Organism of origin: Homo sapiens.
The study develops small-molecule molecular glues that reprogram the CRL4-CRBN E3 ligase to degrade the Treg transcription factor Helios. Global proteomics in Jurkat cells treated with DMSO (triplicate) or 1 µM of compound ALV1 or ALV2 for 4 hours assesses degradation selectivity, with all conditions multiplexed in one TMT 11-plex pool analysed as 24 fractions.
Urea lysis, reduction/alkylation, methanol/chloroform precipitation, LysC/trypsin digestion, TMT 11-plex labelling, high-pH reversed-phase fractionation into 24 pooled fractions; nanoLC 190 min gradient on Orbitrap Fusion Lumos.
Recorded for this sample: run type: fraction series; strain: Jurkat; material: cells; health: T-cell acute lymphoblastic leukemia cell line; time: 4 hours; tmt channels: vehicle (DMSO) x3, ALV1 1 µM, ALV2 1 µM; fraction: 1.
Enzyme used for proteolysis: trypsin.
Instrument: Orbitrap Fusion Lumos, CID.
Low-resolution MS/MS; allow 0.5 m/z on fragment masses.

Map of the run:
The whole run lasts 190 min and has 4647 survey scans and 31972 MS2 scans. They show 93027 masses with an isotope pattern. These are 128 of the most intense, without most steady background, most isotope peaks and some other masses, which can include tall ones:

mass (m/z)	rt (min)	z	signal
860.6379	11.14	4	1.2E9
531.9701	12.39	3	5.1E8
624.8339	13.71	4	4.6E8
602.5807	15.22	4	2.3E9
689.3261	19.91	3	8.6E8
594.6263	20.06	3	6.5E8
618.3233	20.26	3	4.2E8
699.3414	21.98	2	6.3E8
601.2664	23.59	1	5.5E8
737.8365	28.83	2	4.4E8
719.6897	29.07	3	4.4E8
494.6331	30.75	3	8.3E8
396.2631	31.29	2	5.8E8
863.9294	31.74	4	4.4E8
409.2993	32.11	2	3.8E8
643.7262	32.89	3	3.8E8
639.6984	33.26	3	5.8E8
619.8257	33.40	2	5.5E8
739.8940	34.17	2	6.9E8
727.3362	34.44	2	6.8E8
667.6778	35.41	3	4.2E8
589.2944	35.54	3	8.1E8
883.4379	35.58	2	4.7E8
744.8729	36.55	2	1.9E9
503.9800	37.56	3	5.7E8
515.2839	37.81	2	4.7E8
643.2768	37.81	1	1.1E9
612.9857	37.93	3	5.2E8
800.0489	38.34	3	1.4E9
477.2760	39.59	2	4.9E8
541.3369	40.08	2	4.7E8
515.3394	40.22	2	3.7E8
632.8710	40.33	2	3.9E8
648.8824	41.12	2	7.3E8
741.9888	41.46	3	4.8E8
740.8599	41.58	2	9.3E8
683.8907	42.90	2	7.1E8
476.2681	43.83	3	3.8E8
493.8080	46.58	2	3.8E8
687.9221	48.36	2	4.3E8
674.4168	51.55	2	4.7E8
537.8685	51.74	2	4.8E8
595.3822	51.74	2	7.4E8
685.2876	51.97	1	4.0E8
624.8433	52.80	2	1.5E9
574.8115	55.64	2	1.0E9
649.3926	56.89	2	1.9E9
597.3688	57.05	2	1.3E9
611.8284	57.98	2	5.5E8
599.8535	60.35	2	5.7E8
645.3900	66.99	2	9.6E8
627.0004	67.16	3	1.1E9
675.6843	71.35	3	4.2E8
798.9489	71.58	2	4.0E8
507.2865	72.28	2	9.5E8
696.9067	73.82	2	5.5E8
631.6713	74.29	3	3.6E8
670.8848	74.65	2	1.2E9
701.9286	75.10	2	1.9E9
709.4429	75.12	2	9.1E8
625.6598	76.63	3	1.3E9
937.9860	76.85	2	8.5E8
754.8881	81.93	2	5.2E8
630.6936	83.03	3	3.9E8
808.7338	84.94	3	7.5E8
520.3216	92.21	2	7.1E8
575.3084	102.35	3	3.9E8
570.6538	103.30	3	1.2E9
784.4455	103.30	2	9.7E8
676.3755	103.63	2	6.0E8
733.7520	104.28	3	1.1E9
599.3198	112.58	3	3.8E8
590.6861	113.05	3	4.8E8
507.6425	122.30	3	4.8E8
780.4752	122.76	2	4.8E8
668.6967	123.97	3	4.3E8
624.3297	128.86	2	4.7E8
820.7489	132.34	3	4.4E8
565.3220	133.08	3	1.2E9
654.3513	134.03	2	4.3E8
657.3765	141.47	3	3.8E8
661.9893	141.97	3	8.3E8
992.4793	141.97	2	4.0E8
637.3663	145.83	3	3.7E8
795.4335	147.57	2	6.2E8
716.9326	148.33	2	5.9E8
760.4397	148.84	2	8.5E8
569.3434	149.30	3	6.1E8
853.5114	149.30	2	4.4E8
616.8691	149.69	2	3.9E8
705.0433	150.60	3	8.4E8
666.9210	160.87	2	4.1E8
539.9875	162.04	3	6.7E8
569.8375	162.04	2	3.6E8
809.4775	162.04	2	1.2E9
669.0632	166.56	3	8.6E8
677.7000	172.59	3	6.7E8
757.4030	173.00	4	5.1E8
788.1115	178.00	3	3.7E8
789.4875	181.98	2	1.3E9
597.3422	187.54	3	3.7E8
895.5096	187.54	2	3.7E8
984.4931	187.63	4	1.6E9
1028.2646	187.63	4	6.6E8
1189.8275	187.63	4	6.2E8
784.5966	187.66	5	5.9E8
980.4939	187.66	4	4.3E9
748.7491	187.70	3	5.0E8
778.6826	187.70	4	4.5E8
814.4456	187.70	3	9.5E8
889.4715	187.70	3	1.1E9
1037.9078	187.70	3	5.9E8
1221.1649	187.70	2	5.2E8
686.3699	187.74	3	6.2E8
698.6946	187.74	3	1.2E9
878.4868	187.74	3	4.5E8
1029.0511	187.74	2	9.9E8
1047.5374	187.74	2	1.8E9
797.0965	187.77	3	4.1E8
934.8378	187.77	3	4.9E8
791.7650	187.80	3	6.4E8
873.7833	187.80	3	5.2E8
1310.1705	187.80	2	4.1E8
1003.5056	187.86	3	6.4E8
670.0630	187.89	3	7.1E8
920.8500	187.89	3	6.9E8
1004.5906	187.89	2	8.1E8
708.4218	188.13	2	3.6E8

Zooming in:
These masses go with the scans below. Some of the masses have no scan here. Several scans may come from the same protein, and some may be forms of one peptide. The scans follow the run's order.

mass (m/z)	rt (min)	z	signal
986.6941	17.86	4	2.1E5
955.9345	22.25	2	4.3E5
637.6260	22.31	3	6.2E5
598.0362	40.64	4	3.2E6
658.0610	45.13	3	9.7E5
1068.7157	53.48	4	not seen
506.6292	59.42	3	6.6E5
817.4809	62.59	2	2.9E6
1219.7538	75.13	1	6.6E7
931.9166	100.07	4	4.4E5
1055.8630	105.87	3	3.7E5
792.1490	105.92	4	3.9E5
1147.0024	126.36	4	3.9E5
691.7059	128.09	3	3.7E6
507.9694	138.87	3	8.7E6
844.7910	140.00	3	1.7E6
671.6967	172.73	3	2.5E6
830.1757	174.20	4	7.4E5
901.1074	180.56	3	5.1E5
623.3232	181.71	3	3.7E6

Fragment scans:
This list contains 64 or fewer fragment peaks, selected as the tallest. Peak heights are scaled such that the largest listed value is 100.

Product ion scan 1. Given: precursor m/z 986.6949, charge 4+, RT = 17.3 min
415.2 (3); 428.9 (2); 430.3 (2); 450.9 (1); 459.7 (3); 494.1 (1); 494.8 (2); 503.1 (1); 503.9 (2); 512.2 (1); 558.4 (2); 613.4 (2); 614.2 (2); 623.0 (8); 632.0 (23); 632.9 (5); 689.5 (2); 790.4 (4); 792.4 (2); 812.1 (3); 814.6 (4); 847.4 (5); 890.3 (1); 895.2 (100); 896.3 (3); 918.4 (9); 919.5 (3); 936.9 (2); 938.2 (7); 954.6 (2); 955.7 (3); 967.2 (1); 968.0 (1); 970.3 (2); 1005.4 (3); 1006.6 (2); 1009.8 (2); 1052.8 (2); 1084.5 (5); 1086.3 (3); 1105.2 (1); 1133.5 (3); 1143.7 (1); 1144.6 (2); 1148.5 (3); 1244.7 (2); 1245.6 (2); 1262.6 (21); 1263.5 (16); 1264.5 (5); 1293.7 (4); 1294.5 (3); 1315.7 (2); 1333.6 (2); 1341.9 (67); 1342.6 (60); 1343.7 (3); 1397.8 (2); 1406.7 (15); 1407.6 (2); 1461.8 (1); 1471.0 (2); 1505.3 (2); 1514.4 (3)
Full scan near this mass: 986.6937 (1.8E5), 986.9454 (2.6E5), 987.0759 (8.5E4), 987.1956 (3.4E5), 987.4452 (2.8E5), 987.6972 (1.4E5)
Top hit: [+229.1629]-EASDGTGASQEPPTTDSQEAQSPGHSSAGQEGEDTLR
Estimated confidence: 90%
Also possible: none in contention
Source protein: Torsin-1A-interacting protein 2 (TOR1AIP2, Q8NFQ8)
Interpreted peaks:
m/z 623.0: b11-H2O++
m/z 632.0: b11++ or b4
m/z 790.4: b6
m/z 814.6: y16++
m/z 847.4: b7
m/z 895.2: y26+++
m/z 918.4: b8
m/z 919.5: b8 iso1
m/z 1005.4: b9
m/z 1133.5: b10
m/z 1245.6: b11-NH3
m/z 1262.6: b11
m/z 1263.5: b11 iso1
m/z 1341.9: y26++
m/z 1342.6: b12-NH3
m/z 1343.7: b12-NH3 iso1
m/z 1471.0: b28++

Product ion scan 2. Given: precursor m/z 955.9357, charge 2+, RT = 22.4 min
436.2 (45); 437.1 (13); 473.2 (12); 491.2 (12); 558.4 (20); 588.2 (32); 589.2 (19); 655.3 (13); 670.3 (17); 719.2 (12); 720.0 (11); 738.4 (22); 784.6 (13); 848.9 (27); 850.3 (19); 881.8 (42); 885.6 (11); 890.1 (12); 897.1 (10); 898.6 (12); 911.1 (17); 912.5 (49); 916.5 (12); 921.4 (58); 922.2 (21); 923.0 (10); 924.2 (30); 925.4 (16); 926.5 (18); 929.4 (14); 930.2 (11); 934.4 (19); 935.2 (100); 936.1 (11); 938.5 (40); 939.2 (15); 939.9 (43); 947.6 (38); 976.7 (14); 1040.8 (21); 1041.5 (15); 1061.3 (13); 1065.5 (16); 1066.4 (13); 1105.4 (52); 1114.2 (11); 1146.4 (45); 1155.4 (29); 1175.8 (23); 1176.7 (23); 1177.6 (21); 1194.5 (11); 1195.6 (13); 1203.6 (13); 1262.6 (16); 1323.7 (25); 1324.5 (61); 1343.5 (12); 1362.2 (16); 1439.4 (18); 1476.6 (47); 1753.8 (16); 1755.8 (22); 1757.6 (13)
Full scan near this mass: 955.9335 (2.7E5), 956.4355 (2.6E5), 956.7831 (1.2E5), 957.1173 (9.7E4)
Top hit: [+229.1629]-NEDEENTLSVDC[+57.0215]TR
Estimated confidence: 99%
Also possible: none in contention
Source protein: Cell division control protein 45 homolog (CDC45, O75419)
Interpreted peaks:
m/z 436.2: y3
m/z 437.1: y3 iso1
m/z 473.2: b2
m/z 588.2: b3
m/z 784.6: y13++
m/z 850.3: y7
m/z 934.4: y8-NH3
m/z 1061.3: b7
m/z 1065.5: y9
m/z 1066.4: y9 iso1
m/z 1194.5: y10
m/z 1323.7: y11
m/z 1343.5: b10-NH3

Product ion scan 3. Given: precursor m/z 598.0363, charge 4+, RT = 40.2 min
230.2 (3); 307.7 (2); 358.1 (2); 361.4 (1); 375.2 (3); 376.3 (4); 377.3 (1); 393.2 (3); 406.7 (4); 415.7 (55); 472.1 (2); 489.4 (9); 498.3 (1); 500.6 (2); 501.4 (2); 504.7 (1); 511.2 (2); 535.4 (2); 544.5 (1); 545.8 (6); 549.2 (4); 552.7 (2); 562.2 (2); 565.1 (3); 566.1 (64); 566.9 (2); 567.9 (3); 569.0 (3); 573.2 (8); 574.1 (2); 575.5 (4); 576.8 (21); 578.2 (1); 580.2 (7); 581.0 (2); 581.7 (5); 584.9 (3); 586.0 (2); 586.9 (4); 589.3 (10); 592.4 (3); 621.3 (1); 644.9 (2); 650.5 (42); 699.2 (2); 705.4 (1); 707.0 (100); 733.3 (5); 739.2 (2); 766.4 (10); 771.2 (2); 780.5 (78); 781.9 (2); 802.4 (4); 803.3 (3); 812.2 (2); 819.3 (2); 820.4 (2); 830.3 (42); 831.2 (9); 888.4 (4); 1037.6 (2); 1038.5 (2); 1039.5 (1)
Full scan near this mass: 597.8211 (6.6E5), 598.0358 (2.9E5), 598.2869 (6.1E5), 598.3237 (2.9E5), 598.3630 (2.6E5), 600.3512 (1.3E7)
Top hit: [+229.1629]-RVEPQTEDDLFPC[+57.0215]TC[+57.0215]HR
Estimated confidence: 99%
Also possible: none in contention
Source protein: Protein O-glucosyltransferase 2 (POGLUT2, Q6UW63)
Interpreted peaks:
m/z 307.7: b3++
m/z 415.7: y6++
m/z 489.4: y7++
m/z 535.4: b7++
m/z 545.8: y8++
m/z 573.2: y4
m/z 574.1: y4 iso1
m/z 650.5: b9++
m/z 707.0: b10++
m/z 733.3: y5
m/z 780.5: b11++
m/z 830.3: y6
m/z 831.2: y6 iso1
m/z 888.4: y14++

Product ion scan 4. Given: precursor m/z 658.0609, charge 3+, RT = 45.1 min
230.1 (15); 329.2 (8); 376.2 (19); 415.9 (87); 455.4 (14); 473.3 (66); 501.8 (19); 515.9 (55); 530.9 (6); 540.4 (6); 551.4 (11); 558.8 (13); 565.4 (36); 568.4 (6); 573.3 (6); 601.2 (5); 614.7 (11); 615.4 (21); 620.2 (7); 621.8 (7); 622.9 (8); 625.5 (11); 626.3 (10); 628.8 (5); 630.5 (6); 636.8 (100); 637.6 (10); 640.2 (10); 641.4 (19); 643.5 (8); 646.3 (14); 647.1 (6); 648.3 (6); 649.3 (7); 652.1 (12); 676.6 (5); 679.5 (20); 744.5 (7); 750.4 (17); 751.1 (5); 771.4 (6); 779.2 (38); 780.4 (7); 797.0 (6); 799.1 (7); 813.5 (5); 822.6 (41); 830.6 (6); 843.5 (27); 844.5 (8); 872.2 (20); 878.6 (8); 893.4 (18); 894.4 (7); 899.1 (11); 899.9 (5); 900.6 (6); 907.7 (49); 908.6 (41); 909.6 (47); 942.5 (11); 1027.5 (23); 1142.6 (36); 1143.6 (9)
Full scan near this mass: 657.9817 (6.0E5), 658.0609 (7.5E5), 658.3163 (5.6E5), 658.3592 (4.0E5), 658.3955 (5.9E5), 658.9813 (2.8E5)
Top hit: [+229.1629]-VSPAGGTLDDK[+229.1629]PK[+229.1629]
Estimated confidence: 99%
Also possible: none in contention
Source protein: HMG box transcription factor BBX (BBX, Q8WY36)
Interpreted peaks:
m/z 329.2: b1
m/z 376.2: y1
m/z 415.9: y3++
m/z 455.4: y2-H2O
m/z 473.3: y2
m/z 530.9: y5++
m/z 628.8: y7-H2O++
m/z 641.4: b5
m/z 652.1: precursor-H2O+++
m/z 750.4: b11++
m/z 779.2: y11++
m/z 799.1: b12++
m/z 822.6: y12++
m/z 830.6: y3
m/z 1027.5: b9
m/z 1142.6: b10
m/z 1143.6: b10 iso1

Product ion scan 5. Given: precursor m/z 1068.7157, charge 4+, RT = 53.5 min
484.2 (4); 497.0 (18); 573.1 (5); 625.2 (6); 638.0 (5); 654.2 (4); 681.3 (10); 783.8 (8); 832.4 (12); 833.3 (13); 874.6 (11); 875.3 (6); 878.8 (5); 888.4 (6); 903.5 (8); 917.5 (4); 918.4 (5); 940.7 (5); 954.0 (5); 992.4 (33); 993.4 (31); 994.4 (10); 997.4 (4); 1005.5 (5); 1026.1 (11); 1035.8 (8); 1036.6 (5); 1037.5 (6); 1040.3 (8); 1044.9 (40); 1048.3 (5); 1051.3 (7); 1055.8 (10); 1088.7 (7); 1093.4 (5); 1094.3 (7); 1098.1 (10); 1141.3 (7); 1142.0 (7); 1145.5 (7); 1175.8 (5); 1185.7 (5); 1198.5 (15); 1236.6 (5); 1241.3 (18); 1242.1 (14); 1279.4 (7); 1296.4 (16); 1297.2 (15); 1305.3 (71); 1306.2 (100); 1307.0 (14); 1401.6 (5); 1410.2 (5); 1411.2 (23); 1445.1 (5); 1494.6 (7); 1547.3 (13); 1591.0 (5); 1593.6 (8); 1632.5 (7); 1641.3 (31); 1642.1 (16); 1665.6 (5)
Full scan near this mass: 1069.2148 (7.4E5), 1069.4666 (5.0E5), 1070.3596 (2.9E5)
Top hit: [+229.1629]-EGTHATC[+57.0215]ASEEGGTESSESGSSLQPLSADSTPDVNQS[+79.9663]PR
Estimated confidence: 80%
Also possible: none in contention
Source protein: MAP kinase-activating death domain protein (MADD, Q8WXG6), if the peptide is right
Interpreted peaks:
m/z 497.0: y8++
m/z 654.2: b4
m/z 681.3: y5
m/z 783.8: y14++ or y15-H3PO4++
m/z 832.4: y15++
m/z 917.5: b16++
m/z 992.4: y8
m/z 1040.3: y19++
m/z 1093.4: y9
m/z 1141.3: b21++
m/z 1241.3: b23++
m/z 1279.4: y25-H3PO4++
m/z 1296.4: b24-H2O++
m/z 1305.3: b24++ or y38+++
m/z 1410.2: b26++

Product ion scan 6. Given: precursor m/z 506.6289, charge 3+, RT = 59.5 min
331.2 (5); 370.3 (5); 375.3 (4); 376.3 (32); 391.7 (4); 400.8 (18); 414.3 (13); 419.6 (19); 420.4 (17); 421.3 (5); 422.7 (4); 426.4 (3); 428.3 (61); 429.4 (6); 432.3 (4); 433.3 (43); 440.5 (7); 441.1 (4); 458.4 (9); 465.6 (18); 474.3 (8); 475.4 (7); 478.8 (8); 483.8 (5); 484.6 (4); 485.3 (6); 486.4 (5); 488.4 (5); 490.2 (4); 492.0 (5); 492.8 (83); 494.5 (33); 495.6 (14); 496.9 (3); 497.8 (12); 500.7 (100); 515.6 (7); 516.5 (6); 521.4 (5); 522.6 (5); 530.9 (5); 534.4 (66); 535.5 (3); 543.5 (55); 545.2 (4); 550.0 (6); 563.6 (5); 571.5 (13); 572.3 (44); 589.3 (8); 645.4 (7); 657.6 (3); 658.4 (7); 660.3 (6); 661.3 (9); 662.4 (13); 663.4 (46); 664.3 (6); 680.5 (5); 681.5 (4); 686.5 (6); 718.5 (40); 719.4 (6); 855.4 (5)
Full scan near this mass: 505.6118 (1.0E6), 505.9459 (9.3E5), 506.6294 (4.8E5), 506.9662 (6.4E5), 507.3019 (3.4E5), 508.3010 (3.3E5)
Top hit: [+229.1629]-VEIFHETGK[+229.1629]
Estimated confidence: 99%
Also possible: none in contention
Source protein: WD repeat-containing protein 76 (WDR76, Q9H967)
Interpreted peaks:
m/z 376.3: y1
m/z 400.8: y5++
m/z 428.3: b5++
m/z 433.3: y2
m/z 458.4: b2
m/z 474.3: y6++
m/z 492.8: b6++
m/z 500.7: precursor-H2O+++
m/z 530.9: y7++
m/z 534.4: y3
m/z 535.5: y3 iso1
m/z 543.5: b7++
m/z 571.5: b3
m/z 572.3: b8++
m/z 663.4: y4
m/z 664.3: y4 iso1
m/z 718.5: b4
m/z 719.4: b4 iso1
m/z 855.4: b5

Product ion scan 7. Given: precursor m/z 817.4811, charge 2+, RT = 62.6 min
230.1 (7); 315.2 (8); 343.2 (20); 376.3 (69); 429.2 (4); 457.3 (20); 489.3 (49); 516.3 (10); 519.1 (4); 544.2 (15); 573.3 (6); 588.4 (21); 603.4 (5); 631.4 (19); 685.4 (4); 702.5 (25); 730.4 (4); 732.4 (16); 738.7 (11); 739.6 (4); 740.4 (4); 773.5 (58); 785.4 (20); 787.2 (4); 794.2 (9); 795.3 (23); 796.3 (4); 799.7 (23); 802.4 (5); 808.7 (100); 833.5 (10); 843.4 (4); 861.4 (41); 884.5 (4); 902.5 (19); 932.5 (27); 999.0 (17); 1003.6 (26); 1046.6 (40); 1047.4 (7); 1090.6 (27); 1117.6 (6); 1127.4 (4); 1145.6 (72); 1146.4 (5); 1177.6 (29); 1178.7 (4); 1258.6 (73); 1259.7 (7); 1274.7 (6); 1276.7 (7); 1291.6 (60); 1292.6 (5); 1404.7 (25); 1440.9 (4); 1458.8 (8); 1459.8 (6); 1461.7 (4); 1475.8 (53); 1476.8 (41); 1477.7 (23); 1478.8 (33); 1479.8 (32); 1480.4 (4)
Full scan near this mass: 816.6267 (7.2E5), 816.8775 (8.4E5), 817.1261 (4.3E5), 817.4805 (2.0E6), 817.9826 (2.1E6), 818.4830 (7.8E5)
Top hit: [+229.1629]-LNSSTEANVIK[+229.1629]
Estimated confidence: 99%
Also possible: none in contention
Source protein: Nuclear receptor coactivator 7 (NCOA7, Q8NI08)
Interpreted peaks:
m/z 315.2: a1
m/z 343.2: b1
m/z 376.3: y1
m/z 429.2: a2
m/z 457.3: b2
m/z 489.3: y2
m/z 516.3: a3
m/z 544.2: b3
m/z 588.4: y3
m/z 603.4: a4
m/z 631.4: b4
m/z 685.4: y4-NH3
m/z 702.5: y4
m/z 732.4: b5
m/z 773.5: y5
m/z 808.7: precursor-H2O++
m/z 833.5: a6
m/z 843.4: b6-H2O
m/z 861.4: b6
m/z 884.5: y6-H2O
m/z 902.5: y6
m/z 932.5: b7
m/z 1003.6: y7
m/z 1046.6: b8
m/z 1047.4: b8 iso1
m/z 1090.6: y8
m/z 1117.6: a9
m/z 1127.4: b9-H2O
m/z 1145.6: b9
m/z 1146.4: b9 iso1
m/z 1177.6: y9
m/z 1178.7: y9 iso1
m/z 1258.6: b10
m/z 1259.7: b10 iso1
m/z 1274.7: y10-NH3
m/z 1291.6: y10
m/z 1292.6: y10 iso1

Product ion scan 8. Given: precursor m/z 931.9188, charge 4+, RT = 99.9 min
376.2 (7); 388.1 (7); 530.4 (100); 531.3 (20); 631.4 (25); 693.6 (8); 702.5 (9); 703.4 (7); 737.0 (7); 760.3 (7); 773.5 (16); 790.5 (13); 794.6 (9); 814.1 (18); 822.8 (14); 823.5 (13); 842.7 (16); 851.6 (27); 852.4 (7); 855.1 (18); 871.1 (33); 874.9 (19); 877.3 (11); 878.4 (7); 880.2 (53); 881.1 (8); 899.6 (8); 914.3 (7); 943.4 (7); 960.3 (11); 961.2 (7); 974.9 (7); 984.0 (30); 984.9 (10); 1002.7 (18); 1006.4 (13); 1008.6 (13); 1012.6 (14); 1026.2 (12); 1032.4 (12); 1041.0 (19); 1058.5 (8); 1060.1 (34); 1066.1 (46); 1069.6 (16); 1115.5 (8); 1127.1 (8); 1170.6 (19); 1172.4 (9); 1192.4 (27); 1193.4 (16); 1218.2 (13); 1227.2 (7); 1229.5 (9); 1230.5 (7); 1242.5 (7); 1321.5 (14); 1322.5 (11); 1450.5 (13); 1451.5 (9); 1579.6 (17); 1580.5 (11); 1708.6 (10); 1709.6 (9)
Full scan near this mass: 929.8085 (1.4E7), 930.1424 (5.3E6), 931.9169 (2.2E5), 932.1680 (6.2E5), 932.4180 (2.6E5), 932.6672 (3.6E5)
Top hit: [+229.1629]-MEEEEEGEEEEEEEGGGDSLEVDGVAATPGK[+229.1629]
Estimated confidence: 99%
Also possible: none in contention
Source protein: Microtubule organization protein AKNA (AKNA, Q7Z591)
Interpreted peaks:
m/z 376.2: y1
m/z 530.4: y3
m/z 531.3: y3 iso1
m/z 631.4: y4
m/z 693.6: y12++
m/z 702.5: y5
m/z 737.0: y13++
m/z 773.5: y6
m/z 790.5: b11++
m/z 794.6: y14++
m/z 814.1: y15-H2O++
m/z 822.8: y15++
m/z 842.7: y16-H2O++
m/z 851.6: y16++
m/z 871.1: y17-H2O++
m/z 877.3: b5
m/z 878.4: b5 iso1
m/z 880.2: y17++
m/z 984.0: b14++
m/z 1006.4: b6
m/z 1012.6: b15++
m/z 1041.0: b16++
m/z 1069.6: b17++
m/z 1127.1: b18++
m/z 1170.6: b19++
m/z 1192.4: b8
m/z 1193.4: b8 iso1
m/z 1218.2: b20-H2O++
m/z 1227.2: b20++
m/z 1321.5: b9
m/z 1322.5: b9 iso1
m/z 1450.5: b10
m/z 1451.5: b10 iso1
m/z 1579.6: b11
m/z 1580.5: b11 iso1
m/z 1708.6: b12
m/z 1709.6: b12 iso1

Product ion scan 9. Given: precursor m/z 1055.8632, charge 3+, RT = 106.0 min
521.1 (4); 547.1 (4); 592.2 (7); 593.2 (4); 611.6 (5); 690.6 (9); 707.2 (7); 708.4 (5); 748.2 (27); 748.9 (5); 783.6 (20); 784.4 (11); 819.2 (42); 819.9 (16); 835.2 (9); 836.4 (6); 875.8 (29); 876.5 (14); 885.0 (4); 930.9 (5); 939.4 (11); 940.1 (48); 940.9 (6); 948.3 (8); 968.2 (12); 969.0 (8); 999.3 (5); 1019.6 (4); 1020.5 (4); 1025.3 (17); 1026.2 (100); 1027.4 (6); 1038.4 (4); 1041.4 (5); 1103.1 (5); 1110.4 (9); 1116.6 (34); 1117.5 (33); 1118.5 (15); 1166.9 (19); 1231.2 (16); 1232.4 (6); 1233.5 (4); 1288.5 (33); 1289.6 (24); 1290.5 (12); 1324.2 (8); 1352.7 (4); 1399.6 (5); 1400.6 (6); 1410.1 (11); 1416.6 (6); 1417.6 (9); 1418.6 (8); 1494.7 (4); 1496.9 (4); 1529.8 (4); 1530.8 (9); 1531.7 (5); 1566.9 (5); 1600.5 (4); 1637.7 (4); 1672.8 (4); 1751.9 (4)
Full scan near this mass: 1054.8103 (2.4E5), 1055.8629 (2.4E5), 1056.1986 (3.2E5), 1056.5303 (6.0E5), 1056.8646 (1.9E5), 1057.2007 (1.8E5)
Top hit: [+229.1629]-K[+229.1629]GTEFAESADAALQGDPALQDAGDSSR
Estimated confidence: 99%
Also possible: none in contention
Source protein: Glycophorin-C (GYPC, P04921)
Interpreted peaks:
m/z 521.1: y5
m/z 592.2: y6
m/z 593.2: y6 iso1
m/z 690.6: b9++
m/z 707.2: y7
m/z 748.2: b10++
m/z 783.6: b11++
m/z 819.2: b12++
m/z 835.2: y8
m/z 875.8: b13++
m/z 939.4: b14++
m/z 948.3: y9
m/z 968.2: b15++
m/z 1025.3: b16++
m/z 1116.6: y11
m/z 1231.2: y12
m/z 1288.5: y13
m/z 1289.6: y13 iso1
m/z 1416.6: y14
m/z 1494.7: b10
m/z 1529.8: y15
m/z 1600.5: y16

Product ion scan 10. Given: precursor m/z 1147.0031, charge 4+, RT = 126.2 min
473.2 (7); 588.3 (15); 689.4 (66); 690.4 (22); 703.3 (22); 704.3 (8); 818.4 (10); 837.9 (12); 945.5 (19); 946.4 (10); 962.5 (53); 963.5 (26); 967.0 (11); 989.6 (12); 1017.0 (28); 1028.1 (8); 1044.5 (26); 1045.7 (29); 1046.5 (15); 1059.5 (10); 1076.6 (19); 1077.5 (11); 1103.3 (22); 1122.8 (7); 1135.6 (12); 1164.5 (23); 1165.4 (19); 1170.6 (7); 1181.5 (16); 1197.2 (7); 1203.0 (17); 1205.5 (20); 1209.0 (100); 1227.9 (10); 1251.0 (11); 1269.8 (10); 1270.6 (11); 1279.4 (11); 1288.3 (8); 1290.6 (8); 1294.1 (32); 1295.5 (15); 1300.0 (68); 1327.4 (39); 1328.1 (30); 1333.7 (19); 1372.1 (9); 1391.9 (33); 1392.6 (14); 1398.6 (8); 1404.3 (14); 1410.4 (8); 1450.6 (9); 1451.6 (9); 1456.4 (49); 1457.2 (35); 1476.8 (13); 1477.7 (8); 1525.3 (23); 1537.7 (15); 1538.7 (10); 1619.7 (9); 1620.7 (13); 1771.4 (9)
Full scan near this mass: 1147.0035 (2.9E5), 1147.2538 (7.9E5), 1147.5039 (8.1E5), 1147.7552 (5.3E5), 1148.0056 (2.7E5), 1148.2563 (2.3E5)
Top hit: [+229.1629]-QDDDLEVPAYEDIFRDEEEDEEHSGNDSDGSEPSEK[+229.1629]
Estimated confidence: 99%
Also possible: none in contention
Source protein: Cell division control protein 45 homolog (CDC45, O75419)
Interpreted peaks:
m/z 473.2: b2
m/z 588.3: b3
m/z 689.4: y4
m/z 690.4: y4 iso1
m/z 703.3: b4
m/z 704.3: b4 iso1
m/z 818.4: y5
m/z 837.9: y14++
m/z 945.5: b6
m/z 946.4: b6 iso1
m/z 962.5: y7
m/z 963.5: y7 iso1
m/z 967.0: y16++
m/z 989.6: y24+++
m/z 1017.0: b23+++
m/z 1044.5: b7
m/z 1059.5: y8-H2O
m/z 1164.5: y9
m/z 1165.4: y9 iso1
m/z 1181.5: y29+++
m/z 1205.5: b18++
m/z 1209.0: y20-H2O++ or b29+++
m/z 1269.8: b19++
m/z 1300.0: b32+++
m/z 1327.4: b20++
m/z 1391.9: b21++
m/z 1450.6: y12
m/z 1451.6: y12 iso1
m/z 1456.4: b22++
m/z 1537.7: y13
m/z 1538.7: y13 iso1
m/z 1619.7: b12
m/z 1771.4: y29++

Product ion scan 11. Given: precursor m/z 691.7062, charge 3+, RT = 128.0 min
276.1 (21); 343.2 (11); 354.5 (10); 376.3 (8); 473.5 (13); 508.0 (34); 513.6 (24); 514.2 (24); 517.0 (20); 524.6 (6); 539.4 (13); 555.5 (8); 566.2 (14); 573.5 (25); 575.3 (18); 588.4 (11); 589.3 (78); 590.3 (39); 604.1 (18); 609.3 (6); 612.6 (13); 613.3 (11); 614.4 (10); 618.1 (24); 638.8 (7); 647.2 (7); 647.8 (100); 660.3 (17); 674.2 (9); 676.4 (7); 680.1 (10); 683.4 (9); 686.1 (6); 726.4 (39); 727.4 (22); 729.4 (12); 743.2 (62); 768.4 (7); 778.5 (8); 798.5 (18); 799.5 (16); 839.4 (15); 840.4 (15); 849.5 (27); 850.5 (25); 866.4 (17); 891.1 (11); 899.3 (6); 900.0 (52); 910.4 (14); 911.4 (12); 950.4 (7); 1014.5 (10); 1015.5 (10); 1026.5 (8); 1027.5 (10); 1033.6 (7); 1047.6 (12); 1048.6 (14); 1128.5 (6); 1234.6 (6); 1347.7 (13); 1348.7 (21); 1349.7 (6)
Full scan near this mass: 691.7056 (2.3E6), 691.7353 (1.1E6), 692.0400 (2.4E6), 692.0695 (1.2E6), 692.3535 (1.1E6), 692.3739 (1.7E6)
Top hit: [+229.1629]-VTTGPIFSMALHPSETR
Estimated confidence: 99%
Also possible: none in contention
Source protein: WD repeat-containing protein 76 (WDR76, Q9H967)
Interpreted peaks:
m/z 276.1: y2
m/z 508.0: b8-H2O++
m/z 517.0: b8++
m/z 573.5: b9-H2O++
m/z 588.4: b4
m/z 589.3: y5
m/z 590.3: y5 iso1
m/z 618.1: b10++
m/z 638.8: y11++
m/z 726.4: y6
m/z 727.4: y6 iso1
m/z 743.2: y13++ or b12++
m/z 798.5: b6
m/z 839.4: y7
m/z 899.3: b15++
m/z 910.4: y8
m/z 950.4: b16++
m/z 1014.5: b8-H2O
m/z 1128.5: y10
m/z 1234.6: b10
m/z 1347.7: b11

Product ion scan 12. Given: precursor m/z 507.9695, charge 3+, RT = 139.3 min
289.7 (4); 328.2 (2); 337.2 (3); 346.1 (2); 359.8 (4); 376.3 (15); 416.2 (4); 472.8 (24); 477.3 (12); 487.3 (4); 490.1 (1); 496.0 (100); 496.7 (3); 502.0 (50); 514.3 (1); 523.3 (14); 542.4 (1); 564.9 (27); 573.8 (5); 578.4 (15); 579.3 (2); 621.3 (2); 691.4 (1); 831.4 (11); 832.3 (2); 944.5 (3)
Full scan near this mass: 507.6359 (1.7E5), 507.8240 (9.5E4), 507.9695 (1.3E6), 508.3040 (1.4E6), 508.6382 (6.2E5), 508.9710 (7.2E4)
Top hit: [+229.1629]-DEFPLLTTK[+229.1629]
Estimated confidence: 99%
Also possible: none in contention
Source protein: Thymidylate synthase (TYMS, P04818)
Interpreted peaks:
m/z 289.7: y3++
m/z 337.2: y4-H2O++
m/z 346.1: y4++
m/z 359.8: b4++
m/z 376.3: y1
m/z 416.2: b5++
m/z 472.8: b6++
m/z 477.3: y2
m/z 502.0: precursor-H2O+++
m/z 523.3: b7++
m/z 564.9: b8-H2O++
m/z 573.8: b8++
m/z 578.4: y3
m/z 579.3: y3 iso1
m/z 621.3: b3
m/z 691.4: y4
m/z 831.4: b5
m/z 832.3: b5 iso1
m/z 944.5: b6

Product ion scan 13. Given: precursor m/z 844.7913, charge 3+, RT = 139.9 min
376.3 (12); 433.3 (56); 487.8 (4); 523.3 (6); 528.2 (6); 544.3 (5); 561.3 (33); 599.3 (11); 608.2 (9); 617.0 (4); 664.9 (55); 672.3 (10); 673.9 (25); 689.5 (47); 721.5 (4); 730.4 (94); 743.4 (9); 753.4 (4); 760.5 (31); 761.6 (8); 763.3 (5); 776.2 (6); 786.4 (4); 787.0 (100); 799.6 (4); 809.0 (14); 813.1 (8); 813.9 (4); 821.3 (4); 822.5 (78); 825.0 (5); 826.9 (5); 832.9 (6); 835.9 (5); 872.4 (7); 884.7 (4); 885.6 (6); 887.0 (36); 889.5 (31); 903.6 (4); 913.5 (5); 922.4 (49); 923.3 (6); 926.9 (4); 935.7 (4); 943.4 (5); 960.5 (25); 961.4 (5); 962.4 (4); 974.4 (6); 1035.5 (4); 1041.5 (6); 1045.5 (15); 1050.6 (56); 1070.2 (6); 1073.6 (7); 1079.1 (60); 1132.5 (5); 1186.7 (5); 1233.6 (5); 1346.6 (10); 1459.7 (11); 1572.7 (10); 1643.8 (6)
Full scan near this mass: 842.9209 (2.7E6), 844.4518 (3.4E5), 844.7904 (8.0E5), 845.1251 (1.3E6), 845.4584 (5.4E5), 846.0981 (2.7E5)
Top hit: [+229.1629]-EGTQEEAASTLLLAEAQQGK[+229.1629]
Estimated confidence: 99%
Also possible: none in contention
Source protein: GH3 domain-containing protein (GHDC, Q8N2G8)
Interpreted peaks:
m/z 376.3: y1
m/z 433.3: y2
m/z 544.3: y3-NH3
m/z 561.3: y3
m/z 608.2: b10-H2O++
m/z 664.9: b11-H2O++
m/z 672.3: y4-NH3
m/z 673.9: b11++
m/z 689.5: y4
m/z 721.5: b12-H2O++
m/z 730.4: b12++
m/z 743.4: y5-NH3
m/z 760.5: y5
m/z 761.6: y5 iso1
m/z 787.0: b13++
m/z 822.5: b14++
m/z 872.4: y6-NH3
m/z 887.0: b15++
m/z 889.5: y6
m/z 913.5: b16-H2O++
m/z 922.4: b16++
m/z 943.4: y7-NH3
m/z 960.5: y7
m/z 961.4: y7 iso1
m/z 974.4: b7
m/z 1041.5: b18-H2O++
m/z 1045.5: b8
m/z 1050.6: b18++
m/z 1070.2: b19-H2O++
m/z 1073.6: y8
m/z 1079.1: b19++
m/z 1132.5: b9
m/z 1186.7: y9
m/z 1233.6: b10
m/z 1346.6: b11
m/z 1459.7: b12
m/z 1572.7: b13
m/z 1643.8: b14

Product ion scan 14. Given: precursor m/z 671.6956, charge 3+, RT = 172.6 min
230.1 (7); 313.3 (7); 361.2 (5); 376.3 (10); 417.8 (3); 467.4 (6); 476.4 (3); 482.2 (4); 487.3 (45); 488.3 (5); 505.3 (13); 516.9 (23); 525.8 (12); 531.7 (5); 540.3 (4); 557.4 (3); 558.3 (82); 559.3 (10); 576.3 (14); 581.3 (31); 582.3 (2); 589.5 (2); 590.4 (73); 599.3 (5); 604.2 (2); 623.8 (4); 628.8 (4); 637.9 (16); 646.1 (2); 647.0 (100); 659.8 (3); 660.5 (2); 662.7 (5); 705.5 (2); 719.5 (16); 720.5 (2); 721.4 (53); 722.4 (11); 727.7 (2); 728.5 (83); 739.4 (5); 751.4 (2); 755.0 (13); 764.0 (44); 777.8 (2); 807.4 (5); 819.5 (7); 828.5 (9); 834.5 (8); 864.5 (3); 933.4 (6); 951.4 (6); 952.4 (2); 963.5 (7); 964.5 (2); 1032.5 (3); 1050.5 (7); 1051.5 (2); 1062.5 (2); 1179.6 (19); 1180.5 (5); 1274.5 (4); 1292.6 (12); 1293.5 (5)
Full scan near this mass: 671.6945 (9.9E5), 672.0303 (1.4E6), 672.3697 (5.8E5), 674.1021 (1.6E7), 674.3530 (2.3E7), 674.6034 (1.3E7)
Top hit: no reliable match

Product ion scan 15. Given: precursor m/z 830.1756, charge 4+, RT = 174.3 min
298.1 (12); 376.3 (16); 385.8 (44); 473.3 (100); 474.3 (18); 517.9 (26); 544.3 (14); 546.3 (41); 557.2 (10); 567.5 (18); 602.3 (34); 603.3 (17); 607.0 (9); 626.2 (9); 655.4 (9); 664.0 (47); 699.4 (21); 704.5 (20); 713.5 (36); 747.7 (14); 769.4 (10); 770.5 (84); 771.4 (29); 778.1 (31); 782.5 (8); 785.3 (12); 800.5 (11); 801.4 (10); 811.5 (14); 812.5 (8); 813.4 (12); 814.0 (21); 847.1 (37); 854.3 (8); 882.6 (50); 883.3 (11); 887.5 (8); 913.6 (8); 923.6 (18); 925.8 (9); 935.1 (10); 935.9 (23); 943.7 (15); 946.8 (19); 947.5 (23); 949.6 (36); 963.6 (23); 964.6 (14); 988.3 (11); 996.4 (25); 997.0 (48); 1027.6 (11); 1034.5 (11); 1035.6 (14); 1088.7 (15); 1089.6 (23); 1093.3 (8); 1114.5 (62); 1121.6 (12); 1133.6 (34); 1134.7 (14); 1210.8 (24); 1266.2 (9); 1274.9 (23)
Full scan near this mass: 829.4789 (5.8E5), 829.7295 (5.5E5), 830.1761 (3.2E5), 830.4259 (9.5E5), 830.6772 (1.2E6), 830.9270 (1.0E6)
Top hit: [+229.1629]-VLSAVTYAVDDEEAAEVNANEQPEAPK[+229.1629]
Estimated confidence: 99%
Also possible: none in contention
Source protein: Consortin (CNST, Q6PJW8)
Interpreted peaks:
m/z 376.3: y1
m/z 385.8: y5++
m/z 473.3: y2
m/z 474.3: y2 iso1
m/z 544.3: y3
m/z 607.0: y9++
m/z 655.4: y4-H2O
m/z 664.0: y10++
m/z 699.4: b5
m/z 713.5: y11++
m/z 770.5: y5
m/z 771.4: y5 iso1
m/z 778.1: y12++
m/z 782.5: b6-H2O
m/z 800.5: b6
m/z 811.5: b13++
m/z 813.4: y13++
m/z 847.1: b14++
m/z 882.6: b15++
m/z 913.6: y15++
m/z 963.6: b7
m/z 964.6: b7 iso1
m/z 996.4: b17++
m/z 1027.6: y7
m/z 1034.5: b8
m/z 1035.6: y17++
m/z 1093.3: y18++
m/z 1133.6: b9
m/z 1134.7: b9 iso1
m/z 1210.8: b21++
m/z 1274.9: b22++

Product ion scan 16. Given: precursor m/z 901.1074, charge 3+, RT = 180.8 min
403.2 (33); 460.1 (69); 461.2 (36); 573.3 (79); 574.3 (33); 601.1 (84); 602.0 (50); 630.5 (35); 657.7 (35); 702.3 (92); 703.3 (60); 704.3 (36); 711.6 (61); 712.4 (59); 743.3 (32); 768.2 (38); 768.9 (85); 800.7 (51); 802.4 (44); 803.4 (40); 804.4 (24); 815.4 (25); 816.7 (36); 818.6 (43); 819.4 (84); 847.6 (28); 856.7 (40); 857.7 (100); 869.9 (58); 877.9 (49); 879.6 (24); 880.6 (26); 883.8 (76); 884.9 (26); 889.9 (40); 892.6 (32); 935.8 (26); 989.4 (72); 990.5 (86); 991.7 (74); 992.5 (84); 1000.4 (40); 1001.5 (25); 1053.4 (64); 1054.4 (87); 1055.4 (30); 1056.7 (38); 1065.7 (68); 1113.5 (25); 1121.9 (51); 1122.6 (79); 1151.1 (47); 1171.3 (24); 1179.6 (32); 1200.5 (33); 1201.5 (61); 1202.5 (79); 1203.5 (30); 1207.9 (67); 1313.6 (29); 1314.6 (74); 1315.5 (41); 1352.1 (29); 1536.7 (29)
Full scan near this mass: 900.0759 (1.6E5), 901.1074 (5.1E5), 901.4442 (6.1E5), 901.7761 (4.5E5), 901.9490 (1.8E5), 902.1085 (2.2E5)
Top hit: [+229.1629]-WSGENSYFINGDISSLELGGGGGR
Estimated confidence: 90%
Also possible: none in contention
Source protein: Nuclear receptor coactivator 7 (NCOA7, Q8NI08)
Interpreted peaks:
m/z 403.2: y5
m/z 460.1: y6
m/z 573.3: y7
m/z 574.3: y7 iso1
m/z 702.3: y8
m/z 800.7: b12++
m/z 815.4: y9
m/z 989.4: y11
m/z 1000.4: b16++
m/z 1053.4: b7
m/z 1121.9: b18++
m/z 1200.5: b8
m/z 1313.6: b9

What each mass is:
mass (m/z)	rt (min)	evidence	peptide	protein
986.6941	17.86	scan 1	[+229.1629]-EASDGTGASQEPPTTDSQEAQSPGHSSAGQEGEDTLR	TOR1AIP2
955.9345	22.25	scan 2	[+229.1629]-NEDEENTLSVDC[+57.0215]TR	CDC45
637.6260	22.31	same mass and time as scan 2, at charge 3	[+229.1629]-NEDEENTLSVDC[+57.0215]TR	CDC45
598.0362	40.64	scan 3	[+229.1629]-RVEPQTEDDLFPC[+57.0215]TC[+57.0215]HR	POGLUT2
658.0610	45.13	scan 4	[+229.1629]-VSPAGGTLDDK[+229.1629]PK[+229.1629]	BBX
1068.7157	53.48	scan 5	[+229.1629]-EGTHATC[+57.0215]ASEEGGTESSESGSSLQPLSADSTPDVNQS[+79.9663]PR (uncertain)	MADD, if the peptide is right
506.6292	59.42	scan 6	[+229.1629]-VEIFHETGK[+229.1629]	WDR76
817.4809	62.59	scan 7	[+229.1629]-LNSSTEANVIK[+229.1629]	NCOA7
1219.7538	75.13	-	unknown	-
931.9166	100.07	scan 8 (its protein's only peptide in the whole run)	[+229.1629]-MEEEEEGEEEEEEEGGGDSLEVDGVAATPGK[+229.1629]	AKNA (rests on one peptide)
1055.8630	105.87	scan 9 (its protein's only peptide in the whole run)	[+229.1629]-K[+229.1629]GTEFAESADAALQGDPALQDAGDSSR	GYPC (rests on one peptide)
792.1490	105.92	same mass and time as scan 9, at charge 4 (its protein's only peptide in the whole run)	[+229.1629]-K[+229.1629]GTEFAESADAALQGDPALQDAGDSSR	GYPC (rests on one peptide)
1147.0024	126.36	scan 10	[+229.1629]-QDDDLEVPAYEDIFRDEEEDEEHSGNDSDGSEPSEK[+229.1629]	CDC45
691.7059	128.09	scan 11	[+229.1629]-VTTGPIFSMALHPSETR	WDR76
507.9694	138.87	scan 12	[+229.1629]-DEFPLLTTK[+229.1629]	TYMS
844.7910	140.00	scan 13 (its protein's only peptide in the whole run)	[+229.1629]-EGTQEEAASTLLLAEAQQGK[+229.1629]	GHDC (rests on one peptide)
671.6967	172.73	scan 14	unknown	-
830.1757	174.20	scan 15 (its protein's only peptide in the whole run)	[+229.1629]-VLSAVTYAVDDEEAAEVNANEQPEAPK[+229.1629]	CNST (rests on one peptide)
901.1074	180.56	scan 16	[+229.1629]-WSGENSYFINGDISSLELGGGGGR	NCOA7
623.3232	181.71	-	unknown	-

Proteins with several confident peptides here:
- Scans 2 and 10: 2 peptides of Cell division control protein 45 homolog (CDC45, O75419). These scans cover residues 121-156 and 256-269 of its 566 residues.
- Scans 6 and 11: 2 peptides of WD repeat-containing protein 76 (WDR76, Q9H967). These scans cover residues 311-327 and 574-582 of its 626 residues.
- Scans 7 and 16: 2 peptides of Nuclear receptor coactivator 7 (NCOA7, Q8NI08). These scans cover residues 593-603 and 877-900 of its 942 residues.